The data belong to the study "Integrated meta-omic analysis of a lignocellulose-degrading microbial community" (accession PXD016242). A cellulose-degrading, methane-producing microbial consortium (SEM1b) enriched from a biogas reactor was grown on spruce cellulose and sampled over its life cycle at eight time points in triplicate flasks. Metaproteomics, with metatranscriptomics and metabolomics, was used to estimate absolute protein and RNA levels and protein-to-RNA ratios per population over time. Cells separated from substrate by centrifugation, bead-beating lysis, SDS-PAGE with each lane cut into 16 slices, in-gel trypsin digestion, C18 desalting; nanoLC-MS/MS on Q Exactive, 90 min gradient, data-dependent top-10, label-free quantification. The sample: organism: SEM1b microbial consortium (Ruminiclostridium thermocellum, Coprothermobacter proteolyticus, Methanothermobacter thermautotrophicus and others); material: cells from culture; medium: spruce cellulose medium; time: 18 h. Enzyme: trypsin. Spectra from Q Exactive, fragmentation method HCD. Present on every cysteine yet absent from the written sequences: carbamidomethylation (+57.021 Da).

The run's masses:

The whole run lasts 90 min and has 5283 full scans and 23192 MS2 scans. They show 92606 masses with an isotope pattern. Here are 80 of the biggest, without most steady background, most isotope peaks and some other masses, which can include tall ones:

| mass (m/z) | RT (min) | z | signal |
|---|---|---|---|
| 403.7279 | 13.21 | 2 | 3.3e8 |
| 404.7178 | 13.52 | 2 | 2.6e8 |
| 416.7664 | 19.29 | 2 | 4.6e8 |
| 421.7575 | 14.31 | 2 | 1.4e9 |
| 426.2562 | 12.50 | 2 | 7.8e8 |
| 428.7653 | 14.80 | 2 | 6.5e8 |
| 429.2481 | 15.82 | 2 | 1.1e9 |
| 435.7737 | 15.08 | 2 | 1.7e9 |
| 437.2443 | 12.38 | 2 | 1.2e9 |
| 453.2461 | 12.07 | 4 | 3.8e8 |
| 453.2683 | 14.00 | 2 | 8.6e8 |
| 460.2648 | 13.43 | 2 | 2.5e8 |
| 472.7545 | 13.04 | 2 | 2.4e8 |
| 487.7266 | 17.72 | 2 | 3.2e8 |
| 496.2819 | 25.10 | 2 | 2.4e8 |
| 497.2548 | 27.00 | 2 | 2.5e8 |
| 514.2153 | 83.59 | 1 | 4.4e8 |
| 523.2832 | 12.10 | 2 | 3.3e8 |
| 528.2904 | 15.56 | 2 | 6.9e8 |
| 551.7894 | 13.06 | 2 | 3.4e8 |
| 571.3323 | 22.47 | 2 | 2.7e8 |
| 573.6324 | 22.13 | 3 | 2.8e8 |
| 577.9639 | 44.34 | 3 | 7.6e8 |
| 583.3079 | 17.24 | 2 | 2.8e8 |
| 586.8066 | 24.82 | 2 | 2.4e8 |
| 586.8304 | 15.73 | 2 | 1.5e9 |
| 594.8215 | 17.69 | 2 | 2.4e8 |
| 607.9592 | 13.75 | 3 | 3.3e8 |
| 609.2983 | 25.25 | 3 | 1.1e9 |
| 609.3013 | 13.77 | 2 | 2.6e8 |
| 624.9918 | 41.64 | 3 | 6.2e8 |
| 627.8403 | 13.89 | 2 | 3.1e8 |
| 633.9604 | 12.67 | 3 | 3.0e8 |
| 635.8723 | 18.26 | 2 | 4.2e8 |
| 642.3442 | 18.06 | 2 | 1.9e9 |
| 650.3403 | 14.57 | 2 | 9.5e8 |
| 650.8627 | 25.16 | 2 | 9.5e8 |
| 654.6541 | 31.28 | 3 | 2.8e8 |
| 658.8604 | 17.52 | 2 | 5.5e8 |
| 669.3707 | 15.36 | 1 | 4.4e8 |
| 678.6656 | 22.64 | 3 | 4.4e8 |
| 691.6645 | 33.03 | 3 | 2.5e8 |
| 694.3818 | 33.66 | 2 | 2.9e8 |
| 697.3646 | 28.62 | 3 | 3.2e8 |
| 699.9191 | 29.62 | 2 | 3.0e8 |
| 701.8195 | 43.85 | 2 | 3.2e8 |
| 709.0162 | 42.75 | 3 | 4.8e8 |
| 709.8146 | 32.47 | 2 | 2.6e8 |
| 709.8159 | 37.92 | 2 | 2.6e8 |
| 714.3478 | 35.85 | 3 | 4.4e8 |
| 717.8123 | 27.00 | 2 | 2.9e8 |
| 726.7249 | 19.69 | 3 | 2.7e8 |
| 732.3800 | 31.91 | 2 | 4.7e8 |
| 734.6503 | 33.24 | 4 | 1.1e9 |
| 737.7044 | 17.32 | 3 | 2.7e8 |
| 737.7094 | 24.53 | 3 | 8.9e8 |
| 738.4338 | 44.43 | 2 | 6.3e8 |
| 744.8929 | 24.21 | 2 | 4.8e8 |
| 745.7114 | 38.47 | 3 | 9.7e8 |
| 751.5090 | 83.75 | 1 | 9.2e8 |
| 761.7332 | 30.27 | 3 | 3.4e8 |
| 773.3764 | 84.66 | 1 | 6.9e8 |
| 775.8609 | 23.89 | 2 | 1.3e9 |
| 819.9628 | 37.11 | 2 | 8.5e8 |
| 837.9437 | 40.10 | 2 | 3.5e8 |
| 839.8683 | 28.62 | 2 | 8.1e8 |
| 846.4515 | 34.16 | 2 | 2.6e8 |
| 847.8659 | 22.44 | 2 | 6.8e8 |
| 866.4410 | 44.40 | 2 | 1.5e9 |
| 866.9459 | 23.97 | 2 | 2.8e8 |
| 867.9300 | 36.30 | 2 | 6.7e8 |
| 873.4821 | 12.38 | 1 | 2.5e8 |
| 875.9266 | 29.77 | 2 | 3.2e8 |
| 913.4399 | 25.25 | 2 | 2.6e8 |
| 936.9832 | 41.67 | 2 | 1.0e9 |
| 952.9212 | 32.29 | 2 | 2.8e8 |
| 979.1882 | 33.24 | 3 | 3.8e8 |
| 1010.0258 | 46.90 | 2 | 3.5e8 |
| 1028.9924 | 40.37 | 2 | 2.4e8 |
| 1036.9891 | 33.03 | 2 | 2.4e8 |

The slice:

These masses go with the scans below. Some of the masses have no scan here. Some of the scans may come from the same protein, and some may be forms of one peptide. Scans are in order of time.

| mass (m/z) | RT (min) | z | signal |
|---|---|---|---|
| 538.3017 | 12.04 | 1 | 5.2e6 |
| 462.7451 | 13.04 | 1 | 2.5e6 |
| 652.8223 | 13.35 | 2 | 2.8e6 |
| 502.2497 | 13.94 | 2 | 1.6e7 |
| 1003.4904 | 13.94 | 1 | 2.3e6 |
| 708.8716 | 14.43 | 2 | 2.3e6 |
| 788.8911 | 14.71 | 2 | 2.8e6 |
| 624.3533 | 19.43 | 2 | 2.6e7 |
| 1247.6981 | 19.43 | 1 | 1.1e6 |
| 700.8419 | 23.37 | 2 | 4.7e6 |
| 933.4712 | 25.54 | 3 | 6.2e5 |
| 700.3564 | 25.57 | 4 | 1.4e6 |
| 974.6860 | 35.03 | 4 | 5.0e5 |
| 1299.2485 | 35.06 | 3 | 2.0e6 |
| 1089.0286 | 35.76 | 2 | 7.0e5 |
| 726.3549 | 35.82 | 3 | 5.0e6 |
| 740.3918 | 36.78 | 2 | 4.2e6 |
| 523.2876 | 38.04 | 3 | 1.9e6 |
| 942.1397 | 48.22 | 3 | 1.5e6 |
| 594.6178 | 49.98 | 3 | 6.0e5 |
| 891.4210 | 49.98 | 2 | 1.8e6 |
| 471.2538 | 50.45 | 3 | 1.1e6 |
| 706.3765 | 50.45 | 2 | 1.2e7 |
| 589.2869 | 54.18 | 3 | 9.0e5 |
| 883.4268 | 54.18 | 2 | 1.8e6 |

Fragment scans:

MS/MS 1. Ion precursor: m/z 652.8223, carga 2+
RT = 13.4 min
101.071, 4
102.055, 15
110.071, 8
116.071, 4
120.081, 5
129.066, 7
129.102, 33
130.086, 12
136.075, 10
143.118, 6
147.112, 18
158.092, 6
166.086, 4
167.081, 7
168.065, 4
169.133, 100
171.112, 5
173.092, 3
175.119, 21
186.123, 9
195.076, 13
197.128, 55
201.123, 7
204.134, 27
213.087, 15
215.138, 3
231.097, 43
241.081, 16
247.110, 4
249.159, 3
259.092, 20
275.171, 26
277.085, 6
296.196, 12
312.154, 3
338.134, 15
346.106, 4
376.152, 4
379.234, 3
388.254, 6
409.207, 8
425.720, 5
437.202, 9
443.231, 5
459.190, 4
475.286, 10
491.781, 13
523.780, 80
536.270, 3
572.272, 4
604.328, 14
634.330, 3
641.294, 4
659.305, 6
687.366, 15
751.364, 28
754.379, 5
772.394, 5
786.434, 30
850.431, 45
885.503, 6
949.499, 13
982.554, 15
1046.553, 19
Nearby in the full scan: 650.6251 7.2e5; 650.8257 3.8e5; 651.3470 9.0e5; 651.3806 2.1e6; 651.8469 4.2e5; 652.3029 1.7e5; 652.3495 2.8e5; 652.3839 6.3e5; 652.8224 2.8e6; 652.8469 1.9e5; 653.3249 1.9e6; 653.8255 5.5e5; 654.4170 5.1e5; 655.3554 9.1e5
Peptide candidates:
- EEPVVM[+15.9949]ESIAGK: high, 99%
From: AAA domain-containing protein (Cthe_3191, A3DKA7, Acetivibrio thermocellus)
Ions assigned:
101.071,internal AG-CO
102.055,a1
129.066,internal AG
129.102,y1-H2O
130.086,y1-NH3
147.112,y1
169.133,internal PV-CO
186.123,y2-H2O
197.128,internal PV
201.123,internal SI
204.134,y2
231.097,a2
241.081,b2-H2O
247.110,internal VM[+15.9949]
259.092,b2
275.171,y3
277.085,internal M[+15.9949]E
296.196,internal PVV
338.134,b3-H2O
376.152,internal VM[+15.9949]E
388.254,y4
425.720,y8^2
437.202,b4-H2O
443.231,internal PVVM[+15.9949]
475.286,y5
491.781,y10-CH4SO^2
523.780,y10^2
536.270,b5-H2O
572.272,internal PVVM[+15.9949]E
604.328,y6
659.305,internal PVVM[+15.9949]ES
687.366,y7-CH4SO
751.364,y7
786.434,y8-CH4SO
850.431,y8
885.503,y9-CH4SO
949.499,y9
982.554,y10-CH4SO
1046.553,y10

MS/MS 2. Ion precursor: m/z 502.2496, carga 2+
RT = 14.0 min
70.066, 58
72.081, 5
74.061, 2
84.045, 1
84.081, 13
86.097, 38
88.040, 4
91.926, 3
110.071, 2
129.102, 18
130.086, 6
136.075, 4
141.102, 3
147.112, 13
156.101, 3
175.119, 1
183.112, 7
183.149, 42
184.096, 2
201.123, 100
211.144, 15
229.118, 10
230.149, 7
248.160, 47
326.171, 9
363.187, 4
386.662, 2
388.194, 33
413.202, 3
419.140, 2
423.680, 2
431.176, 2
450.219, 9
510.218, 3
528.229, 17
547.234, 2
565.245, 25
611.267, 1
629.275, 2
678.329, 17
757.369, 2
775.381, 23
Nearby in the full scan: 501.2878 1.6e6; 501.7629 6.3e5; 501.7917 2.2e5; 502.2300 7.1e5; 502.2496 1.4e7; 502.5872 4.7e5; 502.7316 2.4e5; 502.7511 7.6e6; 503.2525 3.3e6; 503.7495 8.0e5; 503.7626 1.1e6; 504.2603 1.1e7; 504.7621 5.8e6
Peptide candidates:
- DLPIDSDTK: high, 99%
From: AAA domain-containing protein (Cthe_3191, A3DKA7, Acetivibrio thermocellus)
Ions assigned:
70.066,immonium P
74.061,immonium T
84.081,immonium K-NH3
86.097,immonium L/I
88.040,a1
129.102,y1-H2O
130.086,y1-NH3
147.112,y1
183.149,internal LP-CO
201.123,a2
211.144,internal LP
229.118,b2
230.149,y2-H2O
248.160,y2
326.171,b3
363.187,y3
388.194,y7^2
413.202,internal PIDS
419.140,internal DSDT
431.176,internal IDSD
450.219,y4
528.229,internal PIDSD
547.234,y5-H2O
565.245,y5
629.275,internal PIDSDT
678.329,y6
757.369,y7-H2O
775.381,y7

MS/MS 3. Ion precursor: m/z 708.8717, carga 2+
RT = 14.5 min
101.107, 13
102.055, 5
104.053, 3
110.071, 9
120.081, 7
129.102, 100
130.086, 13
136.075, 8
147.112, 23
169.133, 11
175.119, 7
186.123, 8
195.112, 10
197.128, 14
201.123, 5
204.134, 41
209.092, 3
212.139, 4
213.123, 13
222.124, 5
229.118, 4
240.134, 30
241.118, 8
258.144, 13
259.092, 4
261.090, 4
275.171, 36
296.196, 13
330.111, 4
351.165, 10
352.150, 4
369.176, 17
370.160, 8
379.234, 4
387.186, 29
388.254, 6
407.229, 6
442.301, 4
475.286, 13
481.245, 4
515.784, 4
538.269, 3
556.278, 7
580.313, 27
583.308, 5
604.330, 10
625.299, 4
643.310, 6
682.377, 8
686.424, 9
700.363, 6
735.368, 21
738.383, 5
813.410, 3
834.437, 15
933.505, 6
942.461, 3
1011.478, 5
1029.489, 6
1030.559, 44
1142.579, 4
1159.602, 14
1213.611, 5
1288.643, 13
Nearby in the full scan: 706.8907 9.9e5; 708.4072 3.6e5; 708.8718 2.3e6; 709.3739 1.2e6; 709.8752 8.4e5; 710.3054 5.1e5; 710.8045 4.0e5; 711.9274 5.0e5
Against scan 1, the neutral mass is about 112.10 Da heavier. Recurring here: that scan's y1, y2, y3, y4, y5 and y6.
Peptide candidates:
- KEEPVVMESIAGK: high, 99%
From: AAA domain-containing protein (Cthe_3191, A3DKA7, Acetivibrio thermocellus)
Ions assigned:
101.107,a1
102.055,immonium E
104.053,immonium M
129.102,y1-H2O
130.086,y1-NH3
147.112,y1
169.133,internal PV-CO
186.123,y2-H2O
197.128,internal PV
201.123,internal SI
204.134,y2
240.134,b2-H2O
241.118,b2-NH3
258.144,b2
259.092,internal EE
261.090,internal ME
275.171,y3
296.196,internal PVV
369.176,b3-H2O
370.160,b3-NH3
387.186,b3
388.254,y4
475.286,y5
515.784,y10^2
556.278,internal PVVME
583.308,b5
604.330,y6
643.310,internal PVVMES
682.377,b6
700.363,parent-NH3^2
735.368,y7
813.410,b7
834.437,y8
933.505,y9
942.461,b8
1011.478,b9-H2O
1029.489,b9
1030.559,y10
1142.579,b10
1159.602,y11
1213.611,b11
1288.643,y12

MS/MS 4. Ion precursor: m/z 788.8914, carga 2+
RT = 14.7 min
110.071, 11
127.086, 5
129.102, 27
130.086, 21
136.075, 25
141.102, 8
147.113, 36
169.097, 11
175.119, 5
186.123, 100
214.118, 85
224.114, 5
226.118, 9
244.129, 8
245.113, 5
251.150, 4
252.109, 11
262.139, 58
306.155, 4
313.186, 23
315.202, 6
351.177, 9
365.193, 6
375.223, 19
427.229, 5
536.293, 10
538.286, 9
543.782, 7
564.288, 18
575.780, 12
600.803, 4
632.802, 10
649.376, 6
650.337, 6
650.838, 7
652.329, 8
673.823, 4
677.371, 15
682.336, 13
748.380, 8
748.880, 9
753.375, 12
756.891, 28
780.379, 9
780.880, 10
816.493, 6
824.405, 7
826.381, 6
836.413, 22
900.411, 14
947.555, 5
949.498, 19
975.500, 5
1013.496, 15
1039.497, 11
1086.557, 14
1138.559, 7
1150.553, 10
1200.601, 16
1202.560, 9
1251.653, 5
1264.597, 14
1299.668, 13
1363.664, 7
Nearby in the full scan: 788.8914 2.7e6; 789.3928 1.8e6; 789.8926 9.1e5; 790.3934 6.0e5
Peptide candidates:
- NVVNHLM[+15.9949]TNYLDK: high, 99%
From: AAA domain-containing protein (Cthe_3191, A3DKA7, Acetivibrio thermocellus)
Ions assigned:
110.071,immonium H
129.102,y1-H2O
130.086,y1-NH3
136.075,immonium Y
147.113,y1
186.123,a2
214.118,b2
224.114,internal NH-CO
244.129,y2-H2O
245.113,y2-NH3
251.150,internal HL
252.109,internal NH
262.139,y2
313.186,b3
351.177,internal VNH
365.193,internal NHL
375.223,y3
427.229,b4
536.293,a5
538.286,y4
543.782,y9-CH4SO^2
564.288,b5
575.780,y9^2
600.803,y10-CH4SO^2
632.802,y10^2
649.376,a6
650.337,y11-CH4SO^2
650.838,y11-CH4SO^2 13C
652.329,y5
673.823,y11-NH3^2
677.371,b6
682.336,y11^2
753.375,y6
756.891,parent-CH4SO^2
780.379,parent-NH3^2
780.880,parent-NH3^2 13C
824.405,b7
836.413,y7-CH4SO
900.411,y7
949.498,y8-CH4SO
975.500,b9-CH4SO
1013.496,y8
1039.497,b9
1086.557,y9-CH4SO
1138.559,b10-CH4SO
1150.553,y9
1200.601,y10-CH4SO
1202.560,b10
1251.653,b11-CH4SO
1264.597,y10
1299.668,y11-CH4SO
1363.664,y11

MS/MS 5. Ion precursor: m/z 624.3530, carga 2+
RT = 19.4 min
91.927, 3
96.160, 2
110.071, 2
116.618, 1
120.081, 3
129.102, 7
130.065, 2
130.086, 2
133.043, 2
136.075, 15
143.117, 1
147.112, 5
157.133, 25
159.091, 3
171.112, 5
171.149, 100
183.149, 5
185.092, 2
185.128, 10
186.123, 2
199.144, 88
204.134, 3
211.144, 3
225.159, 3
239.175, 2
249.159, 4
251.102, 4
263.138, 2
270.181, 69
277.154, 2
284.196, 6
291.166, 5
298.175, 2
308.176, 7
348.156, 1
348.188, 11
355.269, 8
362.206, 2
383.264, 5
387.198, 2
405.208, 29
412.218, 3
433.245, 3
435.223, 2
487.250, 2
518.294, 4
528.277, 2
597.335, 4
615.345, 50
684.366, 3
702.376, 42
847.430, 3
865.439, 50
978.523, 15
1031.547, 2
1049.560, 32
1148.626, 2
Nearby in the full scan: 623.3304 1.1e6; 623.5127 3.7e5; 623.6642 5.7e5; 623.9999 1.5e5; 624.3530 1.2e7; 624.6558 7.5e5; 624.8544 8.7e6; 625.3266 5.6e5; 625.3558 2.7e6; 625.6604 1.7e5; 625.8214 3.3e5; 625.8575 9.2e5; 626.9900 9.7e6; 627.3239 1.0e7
Peptide candidates:
- VVAIYSPIGGSGK: high, 99%
From: AAA domain-containing protein (Cthe_3191, A3DKA7, Acetivibrio thermocellus)
Ions assigned:
129.102,y1-H2O
130.086,y1-NH3
136.075,immonium Y
143.117,internal VA-CO
147.112,y1
157.133,internal AI-CO
171.112,internal VA
171.149,a2
183.149,internal PI-CO
185.092,internal SP
185.128,internal AI
186.123,y2-H2O
199.144,b2
204.134,y2
211.144,internal PI
249.159,internal IY-CO
251.102,internal YS
270.181,b3
277.154,internal IY
284.196,internal VAI
291.166,y3
298.175,internal SPI
308.176,y7^2
348.156,internal YSP
348.188,y4
355.269,a4
383.264,b4
387.198,y5-H2O
405.208,y5
412.218,internal PIGGS
435.223,internal AIYS
518.294,y6
597.335,y7-H2O
615.345,y7
684.366,y8-H2O
702.376,y8
847.430,y9-H2O
865.439,y9
978.523,y10
1031.547,y11-H2O
1049.560,y11
1148.626,y12

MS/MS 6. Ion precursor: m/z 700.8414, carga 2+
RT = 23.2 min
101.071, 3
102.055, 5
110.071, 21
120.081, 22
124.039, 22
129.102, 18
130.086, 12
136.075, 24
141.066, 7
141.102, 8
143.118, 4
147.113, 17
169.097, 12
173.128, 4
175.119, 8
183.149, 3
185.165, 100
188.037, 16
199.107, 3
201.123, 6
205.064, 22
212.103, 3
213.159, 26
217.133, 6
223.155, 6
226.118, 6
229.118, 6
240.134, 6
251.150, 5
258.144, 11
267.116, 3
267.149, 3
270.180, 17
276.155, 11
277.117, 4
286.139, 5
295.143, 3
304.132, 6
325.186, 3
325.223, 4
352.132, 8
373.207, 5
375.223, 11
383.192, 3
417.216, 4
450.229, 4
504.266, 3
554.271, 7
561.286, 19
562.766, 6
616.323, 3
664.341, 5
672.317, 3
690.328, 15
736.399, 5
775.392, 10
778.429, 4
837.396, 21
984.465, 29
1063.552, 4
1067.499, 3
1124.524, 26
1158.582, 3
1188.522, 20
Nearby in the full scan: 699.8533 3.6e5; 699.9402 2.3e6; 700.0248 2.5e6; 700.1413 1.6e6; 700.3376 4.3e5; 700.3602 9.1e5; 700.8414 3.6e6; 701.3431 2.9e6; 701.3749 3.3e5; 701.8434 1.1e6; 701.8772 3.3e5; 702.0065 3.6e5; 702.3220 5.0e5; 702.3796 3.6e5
Peptide candidates:
- LVGM[+15.9949]FFEGEVEK: high, 99%
From: AAA domain-containing protein (Cthe_3191, A3DKA7, Acetivibrio thermocellus)
Ions assigned:
102.055,immonium E
120.081,immonium F
129.102,y1-H2O
130.086,y1-NH3
147.113,y1
185.165,a2
201.123,internal EV-CO
205.064,internal GM[+15.9949]
213.159,b2
229.118,internal EV
258.144,y2-H2O
267.149,internal FF-CO
270.180,b3
276.155,y2
277.117,internal FE
286.139,internal GEV
295.143,internal FF
304.132,internal VGM[+15.9949]
352.132,internal GM[+15.9949]F
375.223,y3
417.216,b4
504.266,y4
561.286,y5
672.317,y6-H2O
690.328,y6
837.396,y7
984.465,y8
1067.499,y9-CH4SO
1124.524,y10-CH4SO
1188.522,y10

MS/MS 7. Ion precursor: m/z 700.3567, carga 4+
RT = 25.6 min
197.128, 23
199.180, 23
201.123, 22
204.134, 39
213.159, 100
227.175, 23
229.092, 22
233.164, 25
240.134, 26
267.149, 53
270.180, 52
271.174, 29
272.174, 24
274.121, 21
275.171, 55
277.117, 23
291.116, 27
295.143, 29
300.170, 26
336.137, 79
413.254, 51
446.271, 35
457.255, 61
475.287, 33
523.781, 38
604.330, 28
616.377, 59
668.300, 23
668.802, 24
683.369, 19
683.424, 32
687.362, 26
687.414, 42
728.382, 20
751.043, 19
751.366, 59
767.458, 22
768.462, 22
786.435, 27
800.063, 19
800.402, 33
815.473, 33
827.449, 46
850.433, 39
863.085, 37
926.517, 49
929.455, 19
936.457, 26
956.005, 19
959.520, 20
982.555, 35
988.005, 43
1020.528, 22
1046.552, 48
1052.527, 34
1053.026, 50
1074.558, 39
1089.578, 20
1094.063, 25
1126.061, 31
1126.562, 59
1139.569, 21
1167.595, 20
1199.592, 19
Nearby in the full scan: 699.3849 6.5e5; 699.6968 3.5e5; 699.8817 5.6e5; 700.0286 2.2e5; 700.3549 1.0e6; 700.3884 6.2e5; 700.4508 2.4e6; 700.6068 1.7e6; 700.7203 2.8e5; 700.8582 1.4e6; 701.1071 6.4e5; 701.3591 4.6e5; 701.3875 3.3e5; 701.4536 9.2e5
Compared with scan 1, the neutral mass is about 1493.77 Da heavier. The peaks in common include that scan's y2, y3, y5, y6, y7, y8, y10 and y10^2.
Peptide candidates:
- LVGMFFEGEVEKKEEPVVM[+15.9949]ESIAGK: high, 99%
From: AAA domain-containing protein (Cthe_3191, A3DKA7, Acetivibrio thermocellus)
Ions assigned:
204.134,y2
213.159,b2
270.180,b3
275.171,y3
336.137,internal GMF
475.287,y5
523.781,y10^2
604.330,y6
687.362,y7-CH4SO
751.043,y20^3
751.366,y7
786.435,y8-CH4SO
800.063,y21^3
800.402,y21^3 13C
850.433,y8
956.005,y18-CH4SO^2
982.555,y10-CH4SO
988.005,y18^2
1020.528,y19-CH4SO^2
1046.552,y10
1052.527,y19^2
1053.026,y19^2 13C
1094.063,y20-CH4SO^2
1126.061,y20^2
1126.562,y20^2 13C
1167.595,y21-CH4SO^2
1199.592,y21^2

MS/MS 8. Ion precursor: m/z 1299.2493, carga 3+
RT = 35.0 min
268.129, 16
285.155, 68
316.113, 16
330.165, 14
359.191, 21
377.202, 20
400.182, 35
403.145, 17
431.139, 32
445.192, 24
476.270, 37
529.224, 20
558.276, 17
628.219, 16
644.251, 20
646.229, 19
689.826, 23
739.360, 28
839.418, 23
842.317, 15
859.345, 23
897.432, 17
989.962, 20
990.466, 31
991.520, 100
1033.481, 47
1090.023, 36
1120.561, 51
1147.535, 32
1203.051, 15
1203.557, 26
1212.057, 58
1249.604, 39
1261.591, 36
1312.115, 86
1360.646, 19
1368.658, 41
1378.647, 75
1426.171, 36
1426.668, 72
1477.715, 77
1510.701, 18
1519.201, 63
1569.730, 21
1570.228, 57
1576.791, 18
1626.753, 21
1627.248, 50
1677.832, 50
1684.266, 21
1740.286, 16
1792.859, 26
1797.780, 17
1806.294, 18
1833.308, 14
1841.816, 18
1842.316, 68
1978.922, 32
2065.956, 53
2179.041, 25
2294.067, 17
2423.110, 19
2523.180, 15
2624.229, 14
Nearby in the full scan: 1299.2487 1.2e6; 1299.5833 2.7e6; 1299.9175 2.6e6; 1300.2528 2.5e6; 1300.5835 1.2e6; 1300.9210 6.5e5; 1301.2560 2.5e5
Peptide candidates:
- NVADEDNTGEDITVEDISGEDTVVEEEPFRDVETK: high, 99%
From: AAA domain-containing protein (Cthe_3191, A3DKA7, Acetivibrio thermocellus)
Ions assigned:
268.129,b3-NH3
285.155,b3
316.113,internal ADE
330.165,internal DIT
359.191,y3-H2O
377.202,y3
400.182,b4
403.145,internal TGED
431.139,internal ADED
445.192,internal TVED
476.270,y4
529.224,b5
644.251,b6
689.826,y11^2
739.360,y12^2
839.418,y14^2
842.317,b8-NH3
859.345,b8
989.962,y17^2
990.466,y17^2 13C
991.520,y8
1033.481,y18^2
1090.023,y19^2
1120.561,y9
1147.535,y20^2
1203.051,y21-H2O^2
1203.557,y21-H2O^2 13C
1212.057,y21^2
1249.604,y10
1261.591,y22^2
1312.115,y23^2
1360.646,y11-H2O
1368.658,y24^2
1378.647,y11
1426.171,y25^2
1426.668,y25^2 13C
1477.715,y12
1510.701,y27-NH3^2
1519.201,y27^2
1569.730,y28^2
1570.228,y28^2 13C
1576.791,y13
1626.753,y29^2
1627.248,y29^2 13C
1677.832,y14
1684.266,y30^2
1792.859,y15
1797.780,y32-NH3^2
1806.294,y32^2
1833.308,y33-NH3^2
1841.816,y33^2
1842.316,y33^2 13C
1978.922,y17
2065.956,y18
2179.041,y19
2294.067,y20
2423.110,y21

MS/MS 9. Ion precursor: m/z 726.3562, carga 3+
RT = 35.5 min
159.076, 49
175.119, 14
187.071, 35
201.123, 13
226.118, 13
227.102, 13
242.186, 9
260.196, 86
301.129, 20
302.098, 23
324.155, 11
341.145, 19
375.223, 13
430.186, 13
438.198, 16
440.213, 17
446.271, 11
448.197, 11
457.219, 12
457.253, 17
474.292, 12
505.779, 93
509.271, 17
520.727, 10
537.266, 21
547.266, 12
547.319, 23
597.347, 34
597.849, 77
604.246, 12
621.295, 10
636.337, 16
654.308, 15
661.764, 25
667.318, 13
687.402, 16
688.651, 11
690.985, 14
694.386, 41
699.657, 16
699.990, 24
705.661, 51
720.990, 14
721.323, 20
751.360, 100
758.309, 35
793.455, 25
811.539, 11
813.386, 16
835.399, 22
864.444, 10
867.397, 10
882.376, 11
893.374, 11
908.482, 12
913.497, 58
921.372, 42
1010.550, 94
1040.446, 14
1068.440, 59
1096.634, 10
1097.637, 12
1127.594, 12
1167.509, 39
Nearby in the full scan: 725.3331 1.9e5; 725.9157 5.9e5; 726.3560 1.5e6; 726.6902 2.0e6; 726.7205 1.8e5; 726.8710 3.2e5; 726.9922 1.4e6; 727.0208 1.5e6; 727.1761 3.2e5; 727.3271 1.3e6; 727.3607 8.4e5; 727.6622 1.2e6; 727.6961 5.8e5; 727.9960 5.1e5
Peptide candidates:
- DADYGVHYFVPPENVVDLK: high, 99%
From: AAA domain-containing protein (Cthe_3191, A3DKA7, Acetivibrio thermocellus)
Ions assigned:
159.076,a2
187.071,b2
227.102,internal PE
242.186,y2-H2O
260.196,y2
301.129,internal HY
302.098,b3
324.155,internal PPE
341.145,internal PEN
375.223,y3
438.198,internal PPEN
440.213,internal PENV
448.197,internal HYF
457.219,internal YGVH
457.253,y8^2
474.292,y4
505.779,y9^2
537.266,internal PPENV
547.266,internal VHYF
636.337,internal PPENVV
654.308,internal PENVVD
687.402,y6
758.309,b7
893.374,a8
913.497,y8
921.372,b8
1010.550,y9
1040.446,a9
1068.440,b9
1167.509,b10

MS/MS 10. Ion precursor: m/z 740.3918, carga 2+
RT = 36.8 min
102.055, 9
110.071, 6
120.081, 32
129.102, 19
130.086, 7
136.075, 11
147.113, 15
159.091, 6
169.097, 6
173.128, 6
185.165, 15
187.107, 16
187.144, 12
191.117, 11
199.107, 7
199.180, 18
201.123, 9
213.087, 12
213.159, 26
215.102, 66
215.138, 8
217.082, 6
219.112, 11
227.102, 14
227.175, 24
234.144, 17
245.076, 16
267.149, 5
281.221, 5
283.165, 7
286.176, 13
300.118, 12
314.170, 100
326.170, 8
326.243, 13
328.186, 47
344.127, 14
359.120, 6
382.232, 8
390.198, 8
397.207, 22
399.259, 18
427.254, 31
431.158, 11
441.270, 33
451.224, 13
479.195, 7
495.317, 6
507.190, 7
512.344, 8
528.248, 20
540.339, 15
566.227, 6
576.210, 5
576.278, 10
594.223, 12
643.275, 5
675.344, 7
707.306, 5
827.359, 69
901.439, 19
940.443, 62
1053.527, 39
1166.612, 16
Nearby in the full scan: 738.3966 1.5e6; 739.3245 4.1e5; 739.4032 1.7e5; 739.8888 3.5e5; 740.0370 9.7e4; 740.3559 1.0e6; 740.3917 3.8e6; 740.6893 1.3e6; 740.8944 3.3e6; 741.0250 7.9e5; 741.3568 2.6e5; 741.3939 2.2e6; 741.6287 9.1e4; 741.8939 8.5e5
Peptide candidates:
- VDVLLISPDMYSK: high, 99%
From: AAA domain-containing protein (Cthe_3191, A3DKA7, Acetivibrio thermocellus)
Ions assigned:
129.102,y1-H2O
130.086,y1-NH3
136.075,immonium Y
147.113,y1
173.128,internal IS-CO
185.165,internal VL-CO
187.107,a2
199.180,internal LL-CO
201.123,internal IS
213.087,internal PD
213.159,internal VL
215.102,b2
227.175,internal LL
234.144,y2
286.176,a3
300.118,internal SPD
314.170,b3
326.243,internal VLL
328.186,internal DVL
344.127,internal PDM
397.207,y3
399.259,a4
427.254,b4
431.158,internal SPDM
441.270,internal DVLL
507.190,internal PDMY
512.344,a5
528.248,y4
540.339,b5
594.223,internal PDMYS
643.275,y5
827.359,y7
940.443,y8
1053.527,y9
1166.612,y10
Probably co-isolated: AFINDEITVDEAPEVWNEK (3+, m/z 740.36): b2 219.112, y3 390.198, y4 576.278, y5 675.344, y7 901.439

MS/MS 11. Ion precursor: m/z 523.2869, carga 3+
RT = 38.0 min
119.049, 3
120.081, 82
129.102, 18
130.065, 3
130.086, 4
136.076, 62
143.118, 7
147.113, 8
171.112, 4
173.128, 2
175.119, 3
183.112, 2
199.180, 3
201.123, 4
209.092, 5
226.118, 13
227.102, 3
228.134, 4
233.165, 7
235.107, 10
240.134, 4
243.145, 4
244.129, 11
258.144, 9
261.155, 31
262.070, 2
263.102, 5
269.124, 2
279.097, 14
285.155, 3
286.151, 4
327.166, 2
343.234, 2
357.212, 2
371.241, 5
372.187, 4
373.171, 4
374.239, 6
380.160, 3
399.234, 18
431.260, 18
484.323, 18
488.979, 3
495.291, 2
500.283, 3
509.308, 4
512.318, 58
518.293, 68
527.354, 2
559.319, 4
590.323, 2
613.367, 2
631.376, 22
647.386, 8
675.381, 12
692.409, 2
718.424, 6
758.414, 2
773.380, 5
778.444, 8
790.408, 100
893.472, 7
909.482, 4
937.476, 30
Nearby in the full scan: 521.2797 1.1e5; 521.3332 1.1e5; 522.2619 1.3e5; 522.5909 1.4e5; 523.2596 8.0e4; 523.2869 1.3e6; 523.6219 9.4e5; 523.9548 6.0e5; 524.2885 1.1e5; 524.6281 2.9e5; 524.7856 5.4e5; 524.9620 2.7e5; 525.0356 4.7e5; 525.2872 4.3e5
Peptide candidates:
- RELLYDFLSGLNK: high, 99%
From: AAA domain-containing protein (Cthe_3191, A3DKA7, Acetivibrio thermocellus)
Ions assigned:
120.081,immonium F
129.102,y1-H2O
130.086,y1-NH3
136.076,immonium Y
143.118,internal GL-CO
147.113,y1
171.112,internal GL
173.128,internal LS-CO
183.112,internal LS-H2O
201.123,internal LS
228.134,internal LN
235.107,internal DF-CO
240.134,internal LSG-H2O
243.145,y2-H2O
244.129,y2-NH3
258.144,internal LSG
261.155,y2
263.102,internal DF
269.124,b2-NH3
279.097,internal YD
285.155,internal GLN
286.151,b2
357.212,y3-NH3
371.241,a3
372.187,internal SGLN
374.239,y3
399.234,b3
431.260,y4
484.323,a4
495.291,b4-NH3
500.283,y5-H2O
512.318,b4
518.293,y5
613.367,y6-H2O
631.376,y6
647.386,a5
675.381,b5
773.380,b6-NH3
778.444,y7
790.408,b6
893.472,y8
909.482,a7
937.476,b7

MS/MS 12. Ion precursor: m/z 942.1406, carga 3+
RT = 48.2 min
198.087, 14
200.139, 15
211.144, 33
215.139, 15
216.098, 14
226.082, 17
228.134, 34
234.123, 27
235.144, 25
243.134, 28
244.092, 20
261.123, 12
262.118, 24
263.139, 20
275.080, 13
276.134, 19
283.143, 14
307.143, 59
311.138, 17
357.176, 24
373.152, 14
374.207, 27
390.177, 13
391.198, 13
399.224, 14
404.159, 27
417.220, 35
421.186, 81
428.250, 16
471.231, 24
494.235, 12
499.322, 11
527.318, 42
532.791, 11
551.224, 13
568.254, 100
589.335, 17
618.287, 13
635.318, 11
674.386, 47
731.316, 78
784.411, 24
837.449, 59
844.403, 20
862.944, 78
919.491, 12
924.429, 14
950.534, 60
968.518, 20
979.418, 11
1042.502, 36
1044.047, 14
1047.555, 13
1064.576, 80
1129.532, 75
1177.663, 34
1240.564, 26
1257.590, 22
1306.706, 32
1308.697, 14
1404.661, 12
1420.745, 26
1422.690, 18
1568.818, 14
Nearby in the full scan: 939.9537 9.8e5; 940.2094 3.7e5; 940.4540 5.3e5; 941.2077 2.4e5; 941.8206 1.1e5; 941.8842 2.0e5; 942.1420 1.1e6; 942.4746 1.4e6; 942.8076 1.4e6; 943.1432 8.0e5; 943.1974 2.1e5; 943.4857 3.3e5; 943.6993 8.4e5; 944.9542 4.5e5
Peptide candidates:
- KGLEVFYLNLENFQSTPLYFNCK: high, 99%
From: AAA domain-containing protein (Cthe_3191, A3DKA7, Acetivibrio thermocellus)
Ions assigned:
198.087,internal QS-H2O
200.139,internal LN-CO
211.144,internal PL
215.139,internal LE-CO
216.098,internal QS
226.082,internal EN-H2O
228.134,internal LN
234.123,internal NF-CO
243.134,internal LE
244.092,internal EN
262.118,internal NF
275.080,internal NC
276.134,internal FQ
283.143,internal FY-CO
307.143,y2
311.138,internal FY
357.176,internal NLE
374.207,internal PLY
390.177,internal NFQ
391.198,internal YLN
399.224,internal GLEV
404.159,y3-NH3
421.186,y3
428.250,b4
471.231,y7^2
499.322,a5
527.318,b5
532.791,b9^2
551.224,y4-NH3
568.254,y4
589.335,b10^2
635.318,internal PLYFN
674.386,b6
731.316,y5
784.411,b13^2
837.449,b7
844.403,y6
924.429,y7-NH3
950.534,b8
1042.502,y8
1047.555,b18^2
1064.576,b9
1129.532,y9
1177.663,b10
1240.564,y10-NH3
1257.590,y10
1306.706,b11
1404.661,y11
1420.745,b12

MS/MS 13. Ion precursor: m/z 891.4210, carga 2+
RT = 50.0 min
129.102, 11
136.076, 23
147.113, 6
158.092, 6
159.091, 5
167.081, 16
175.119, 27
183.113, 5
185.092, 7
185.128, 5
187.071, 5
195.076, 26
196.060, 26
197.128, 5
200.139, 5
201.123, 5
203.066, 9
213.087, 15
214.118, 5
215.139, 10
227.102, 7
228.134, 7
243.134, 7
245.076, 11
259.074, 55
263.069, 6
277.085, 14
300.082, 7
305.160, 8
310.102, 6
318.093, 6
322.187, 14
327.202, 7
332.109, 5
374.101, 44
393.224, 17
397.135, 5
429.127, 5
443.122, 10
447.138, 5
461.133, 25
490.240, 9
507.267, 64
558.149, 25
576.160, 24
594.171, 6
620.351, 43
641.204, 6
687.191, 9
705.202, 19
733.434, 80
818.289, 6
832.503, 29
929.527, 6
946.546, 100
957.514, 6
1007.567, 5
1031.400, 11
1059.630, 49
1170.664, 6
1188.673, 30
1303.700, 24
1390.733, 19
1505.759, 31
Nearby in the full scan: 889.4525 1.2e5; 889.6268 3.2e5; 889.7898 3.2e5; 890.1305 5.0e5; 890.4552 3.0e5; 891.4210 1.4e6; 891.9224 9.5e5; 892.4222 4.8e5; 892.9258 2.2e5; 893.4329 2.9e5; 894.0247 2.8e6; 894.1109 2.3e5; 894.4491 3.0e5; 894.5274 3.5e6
Peptide candidates:
- EM[+15.9949]DSDEINVLINAFR: high, 99%
From: AAA domain-containing protein (Cthe_3191, A3DKA7, Acetivibrio thermocellus)
Ions assigned:
158.092,y1-NH3
175.119,y1
200.139,internal IN-CO
203.066,internal DS
213.087,b2-CH4SO
214.118,internal NV
215.139,internal EI-CO
228.134,internal IN
243.134,internal EI
245.076,internal DE
259.074,b2-H2O
263.069,internal M[+15.9949]D
277.085,b2
300.082,internal DSD-H2O
305.160,y2-NH3
318.093,internal DSD
322.187,y2
327.202,internal INV
332.109,internal SDE
374.101,b3-H2O
393.224,y3
447.138,internal DSDE
461.133,b4-H2O
490.240,y4-NH3
507.267,y4
576.160,b5-H2O
594.171,b5
620.351,y5
705.202,b6-H2O
733.434,y6
818.289,b7-H2O
832.503,y7
929.527,y8-NH3
946.546,y8
1031.400,b9-H2O
1059.630,y9
1170.664,y10-H2O
1188.673,y10
1303.700,y11
1390.733,y12
1505.759,y13

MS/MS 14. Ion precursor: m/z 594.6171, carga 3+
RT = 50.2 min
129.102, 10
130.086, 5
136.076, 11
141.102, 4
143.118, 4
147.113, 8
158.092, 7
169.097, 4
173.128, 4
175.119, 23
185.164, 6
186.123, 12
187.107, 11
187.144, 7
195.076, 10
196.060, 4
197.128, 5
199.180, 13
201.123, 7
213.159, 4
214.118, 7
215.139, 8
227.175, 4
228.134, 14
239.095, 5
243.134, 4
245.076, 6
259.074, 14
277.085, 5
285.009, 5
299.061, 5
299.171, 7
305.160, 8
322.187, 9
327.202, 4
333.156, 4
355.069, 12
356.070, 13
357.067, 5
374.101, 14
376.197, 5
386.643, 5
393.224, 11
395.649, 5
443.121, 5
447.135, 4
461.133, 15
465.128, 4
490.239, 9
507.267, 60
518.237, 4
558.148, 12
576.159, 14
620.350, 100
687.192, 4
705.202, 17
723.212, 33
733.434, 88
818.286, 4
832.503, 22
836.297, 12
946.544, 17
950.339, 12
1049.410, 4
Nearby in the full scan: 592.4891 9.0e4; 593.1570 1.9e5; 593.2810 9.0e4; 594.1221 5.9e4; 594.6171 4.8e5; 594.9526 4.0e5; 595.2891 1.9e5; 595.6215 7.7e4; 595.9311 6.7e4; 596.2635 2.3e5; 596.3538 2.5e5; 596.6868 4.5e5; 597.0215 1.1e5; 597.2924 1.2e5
Same neutral mass as scan 13, at another charge and at about the same time. Shared peaks include that scan's y1, y2, y3, y4, y5, y6, y7 and y8.
Peptide candidates:
- EM[+15.9949]DSDEINVLINAFR: high, 99%
From: AAA domain-containing protein (Cthe_3191, A3DKA7, Acetivibrio thermocellus)
Ions assigned:
158.092,y1-NH3
175.119,y1
185.164,internal VL-CO
186.123,internal NV-CO
199.180,internal LI-CO
213.159,internal VL
214.118,internal NV
215.139,internal EI-CO
227.175,internal LI
228.134,internal IN
243.134,internal EI
245.076,internal DE
259.074,b2-H2O
277.085,b2
299.171,internal INA
305.160,y2-NH3
322.187,y2
327.202,internal INV
333.156,internal NAF
374.101,b3-H2O
376.197,y3-NH3
393.224,y3
447.135,internal DSDE
461.133,b4-H2O
465.128,internal M[+15.9949]DSD
490.239,y4-NH3
507.267,y4
576.159,b5-H2O
620.350,y5
705.202,b6-H2O
723.212,b6
733.434,y6
818.286,b7-H2O
832.503,y7
836.297,b7
946.544,y8
950.339,b8
1049.410,b9

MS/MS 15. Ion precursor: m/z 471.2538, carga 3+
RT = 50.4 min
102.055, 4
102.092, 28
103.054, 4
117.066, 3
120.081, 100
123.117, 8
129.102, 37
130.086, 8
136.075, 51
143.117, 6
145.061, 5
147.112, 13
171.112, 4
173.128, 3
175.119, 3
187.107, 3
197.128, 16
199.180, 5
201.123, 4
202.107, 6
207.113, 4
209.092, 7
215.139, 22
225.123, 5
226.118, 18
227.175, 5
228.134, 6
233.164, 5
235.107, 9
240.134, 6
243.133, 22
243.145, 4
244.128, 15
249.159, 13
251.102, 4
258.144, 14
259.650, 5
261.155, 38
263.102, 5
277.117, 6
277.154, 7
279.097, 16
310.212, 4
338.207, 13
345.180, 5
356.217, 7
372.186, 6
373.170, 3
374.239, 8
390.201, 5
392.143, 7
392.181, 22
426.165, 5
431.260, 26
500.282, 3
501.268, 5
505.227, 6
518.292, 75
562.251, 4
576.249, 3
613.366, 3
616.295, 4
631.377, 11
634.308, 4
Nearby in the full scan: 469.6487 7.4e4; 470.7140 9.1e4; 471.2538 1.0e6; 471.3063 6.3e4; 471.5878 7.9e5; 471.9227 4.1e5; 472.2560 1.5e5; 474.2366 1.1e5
Against scan 11, this peptide measures about 156.10 Da lighter. The peaks in common include that scan's y1, y2, y3, y4, y5 and y6. Moved by the same mass: that scan's b3 to 243.133 (b2 here), b4 to 356.217 (b3 here), b6 to 634.308 (b5 here).
Peptide candidates:
- ELLYDFLSGLNK: high, 99%
From: AAA domain-containing protein (Cthe_3191, A3DKA7, Acetivibrio thermocellus)
Ions assigned:
102.055,a1
117.066,internal SG-CO
120.081,immonium F
129.102,y1-H2O
130.086,y1-NH3
136.075,immonium Y
143.117,internal GL-CO
145.061,internal SG
147.112,y1
171.112,internal GL
173.128,internal LS-CO
199.180,internal LL-CO
201.123,internal LS
215.139,a2
225.123,b2-H2O
227.175,internal LL
228.134,internal LN
235.107,internal DF-CO
240.134,internal LSG-H2O
243.133,b2
243.145,y2-H2O
244.128,y2-NH3
249.159,internal LY-CO
251.102,internal YD-CO
258.144,internal LSG
259.650,y5^2
261.155,y2
263.102,internal DF
277.154,internal LY
279.097,internal YD
338.207,b3-H2O
356.217,b3
372.186,internal SGLN
374.239,y3
392.181,internal LYD
426.165,internal YDF
431.260,y4
500.282,y5-H2O
501.268,b4-H2O
518.292,y5
613.366,y6-H2O
616.295,b5-H2O
631.377,y6
634.308,b5

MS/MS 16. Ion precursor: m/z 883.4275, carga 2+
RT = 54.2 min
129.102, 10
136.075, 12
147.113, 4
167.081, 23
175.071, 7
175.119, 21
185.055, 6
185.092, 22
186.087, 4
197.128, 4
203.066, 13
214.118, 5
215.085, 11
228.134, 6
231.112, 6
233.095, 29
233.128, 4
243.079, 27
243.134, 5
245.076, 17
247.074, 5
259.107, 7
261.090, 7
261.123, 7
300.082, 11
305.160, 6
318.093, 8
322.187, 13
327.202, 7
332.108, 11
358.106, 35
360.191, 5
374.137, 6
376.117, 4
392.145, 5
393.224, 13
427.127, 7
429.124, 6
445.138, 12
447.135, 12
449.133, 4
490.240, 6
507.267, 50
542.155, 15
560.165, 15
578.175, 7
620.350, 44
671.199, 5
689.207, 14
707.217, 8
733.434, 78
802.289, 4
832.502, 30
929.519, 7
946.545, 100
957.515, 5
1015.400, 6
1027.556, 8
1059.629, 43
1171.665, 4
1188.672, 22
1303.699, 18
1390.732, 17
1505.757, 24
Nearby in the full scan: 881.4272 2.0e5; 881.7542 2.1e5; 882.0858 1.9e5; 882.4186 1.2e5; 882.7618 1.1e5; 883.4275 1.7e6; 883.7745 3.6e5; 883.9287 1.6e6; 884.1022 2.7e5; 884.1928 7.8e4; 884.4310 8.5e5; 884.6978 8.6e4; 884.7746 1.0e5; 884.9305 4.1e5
Compared with scan 13, this peptide measures about 15.99 Da lighter. Shared peaks include scan 13's y6, y7, y8, y9, y10, y11, y12 and y13. Shifted by that mass: scan 13's b2 to 261.090, b5 to 578.175.
Peptide candidates:
- EMDSDEINVLINAFR: high, 99%
From: AAA domain-containing protein (Cthe_3191, A3DKA7, Acetivibrio thermocellus)
Ions assigned:
175.071,internal DS-CO
175.119,y1
185.055,internal DS-H2O
186.087,internal NA
203.066,internal DS
214.118,internal NV
228.134,internal IN
233.095,a2
243.079,b2-H2O
243.134,internal EI
245.076,internal DE
247.074,internal MD
261.090,b2
300.082,internal DSD-H2O
305.160,y2-NH3
318.093,internal DSD
322.187,y2
327.202,internal INV
332.108,internal SDE
358.106,b3-H2O
376.117,b3
393.224,y3
445.138,b4-H2O
447.135,internal DSDE
449.133,internal MDSD
490.240,y4-NH3
507.267,y4
560.165,b5-H2O
578.175,b5
620.350,y5
689.207,b6-H2O
707.217,b6
733.434,y6
802.289,b7-H2O
832.502,y7
929.519,y8-NH3
946.545,y8
1015.400,b9-H2O
1059.629,y9
1188.672,y10
1303.699,y11
1390.732,y12
1505.757,y13

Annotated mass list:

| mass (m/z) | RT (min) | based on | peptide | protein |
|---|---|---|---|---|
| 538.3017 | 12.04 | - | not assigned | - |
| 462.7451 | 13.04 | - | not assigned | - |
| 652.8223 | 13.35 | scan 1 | EEPVVM[+15.9949]ESIAGK | AAA domain-containing protein (A3DKA7) |
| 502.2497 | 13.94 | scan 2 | DLPIDSDTK | AAA domain-containing protein (A3DKA7) |
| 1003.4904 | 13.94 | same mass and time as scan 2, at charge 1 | DLPIDSDTK | AAA domain-containing protein (A3DKA7) |
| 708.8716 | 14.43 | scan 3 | KEEPVVMESIAGK | AAA domain-containing protein (A3DKA7) |
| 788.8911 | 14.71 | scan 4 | NVVNHLM[+15.9949]TNYLDK | AAA domain-containing protein (A3DKA7) |
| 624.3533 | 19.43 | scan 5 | VVAIYSPIGGSGK | AAA domain-containing protein (A3DKA7) |
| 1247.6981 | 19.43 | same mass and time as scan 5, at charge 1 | VVAIYSPIGGSGK | AAA domain-containing protein (A3DKA7) |
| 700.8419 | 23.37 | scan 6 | LVGM[+15.9949]FFEGEVEK | AAA domain-containing protein (A3DKA7) |
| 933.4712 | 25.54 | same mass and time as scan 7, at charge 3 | LVGMFFEGEVEKKEEPVVM[+15.9949]ESIAGK | AAA domain-containing protein (A3DKA7) |
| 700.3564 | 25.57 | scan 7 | LVGMFFEGEVEKKEEPVVM[+15.9949]ESIAGK | AAA domain-containing protein (A3DKA7) |
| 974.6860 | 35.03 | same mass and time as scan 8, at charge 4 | NVADEDNTGEDITVEDISGEDTVVEEEPFRDVETK | AAA domain-containing protein (A3DKA7) |
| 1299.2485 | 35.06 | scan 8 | NVADEDNTGEDITVEDISGEDTVVEEEPFRDVETK | AAA domain-containing protein (A3DKA7) |
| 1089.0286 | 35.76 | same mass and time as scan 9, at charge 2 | DADYGVHYFVPPENVVDLK | AAA domain-containing protein (A3DKA7) |
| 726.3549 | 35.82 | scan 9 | DADYGVHYFVPPENVVDLK | AAA domain-containing protein (A3DKA7) |
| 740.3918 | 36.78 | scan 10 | VDVLLISPDMYSK | AAA domain-containing protein (A3DKA7) |
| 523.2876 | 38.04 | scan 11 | RELLYDFLSGLNK | AAA domain-containing protein (A3DKA7) |
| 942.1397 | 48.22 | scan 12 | KGLEVFYLNLENFQSTPLYFNCK | AAA domain-containing protein (A3DKA7) |
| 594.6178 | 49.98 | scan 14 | EM[+15.9949]DSDEINVLINAFR | AAA domain-containing protein (A3DKA7) |
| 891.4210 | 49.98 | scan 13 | EM[+15.9949]DSDEINVLINAFR | AAA domain-containing protein (A3DKA7) |
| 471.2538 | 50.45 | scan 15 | ELLYDFLSGLNK | AAA domain-containing protein (A3DKA7) |
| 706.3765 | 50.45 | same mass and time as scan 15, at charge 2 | ELLYDFLSGLNK | AAA domain-containing protein (A3DKA7) |
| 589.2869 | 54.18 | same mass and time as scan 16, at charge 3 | EMDSDEINVLINAFR | AAA domain-containing protein (A3DKA7) |
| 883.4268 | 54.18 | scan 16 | EMDSDEINVLINAFR | AAA domain-containing protein (A3DKA7) |

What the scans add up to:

- Scans 1, 2, 3, 4, 5, 6, 7, 8, 9, 10, 11, 12, 13, 14, 15 and 16: 14 peptides of AAA domain-containing protein (Cthe_3191, A3DKA7, Acetivibrio thermocellus). These scans cover residues 18-30, 39-73, 105-177, 191-213 and 242-275 of its 406 residues.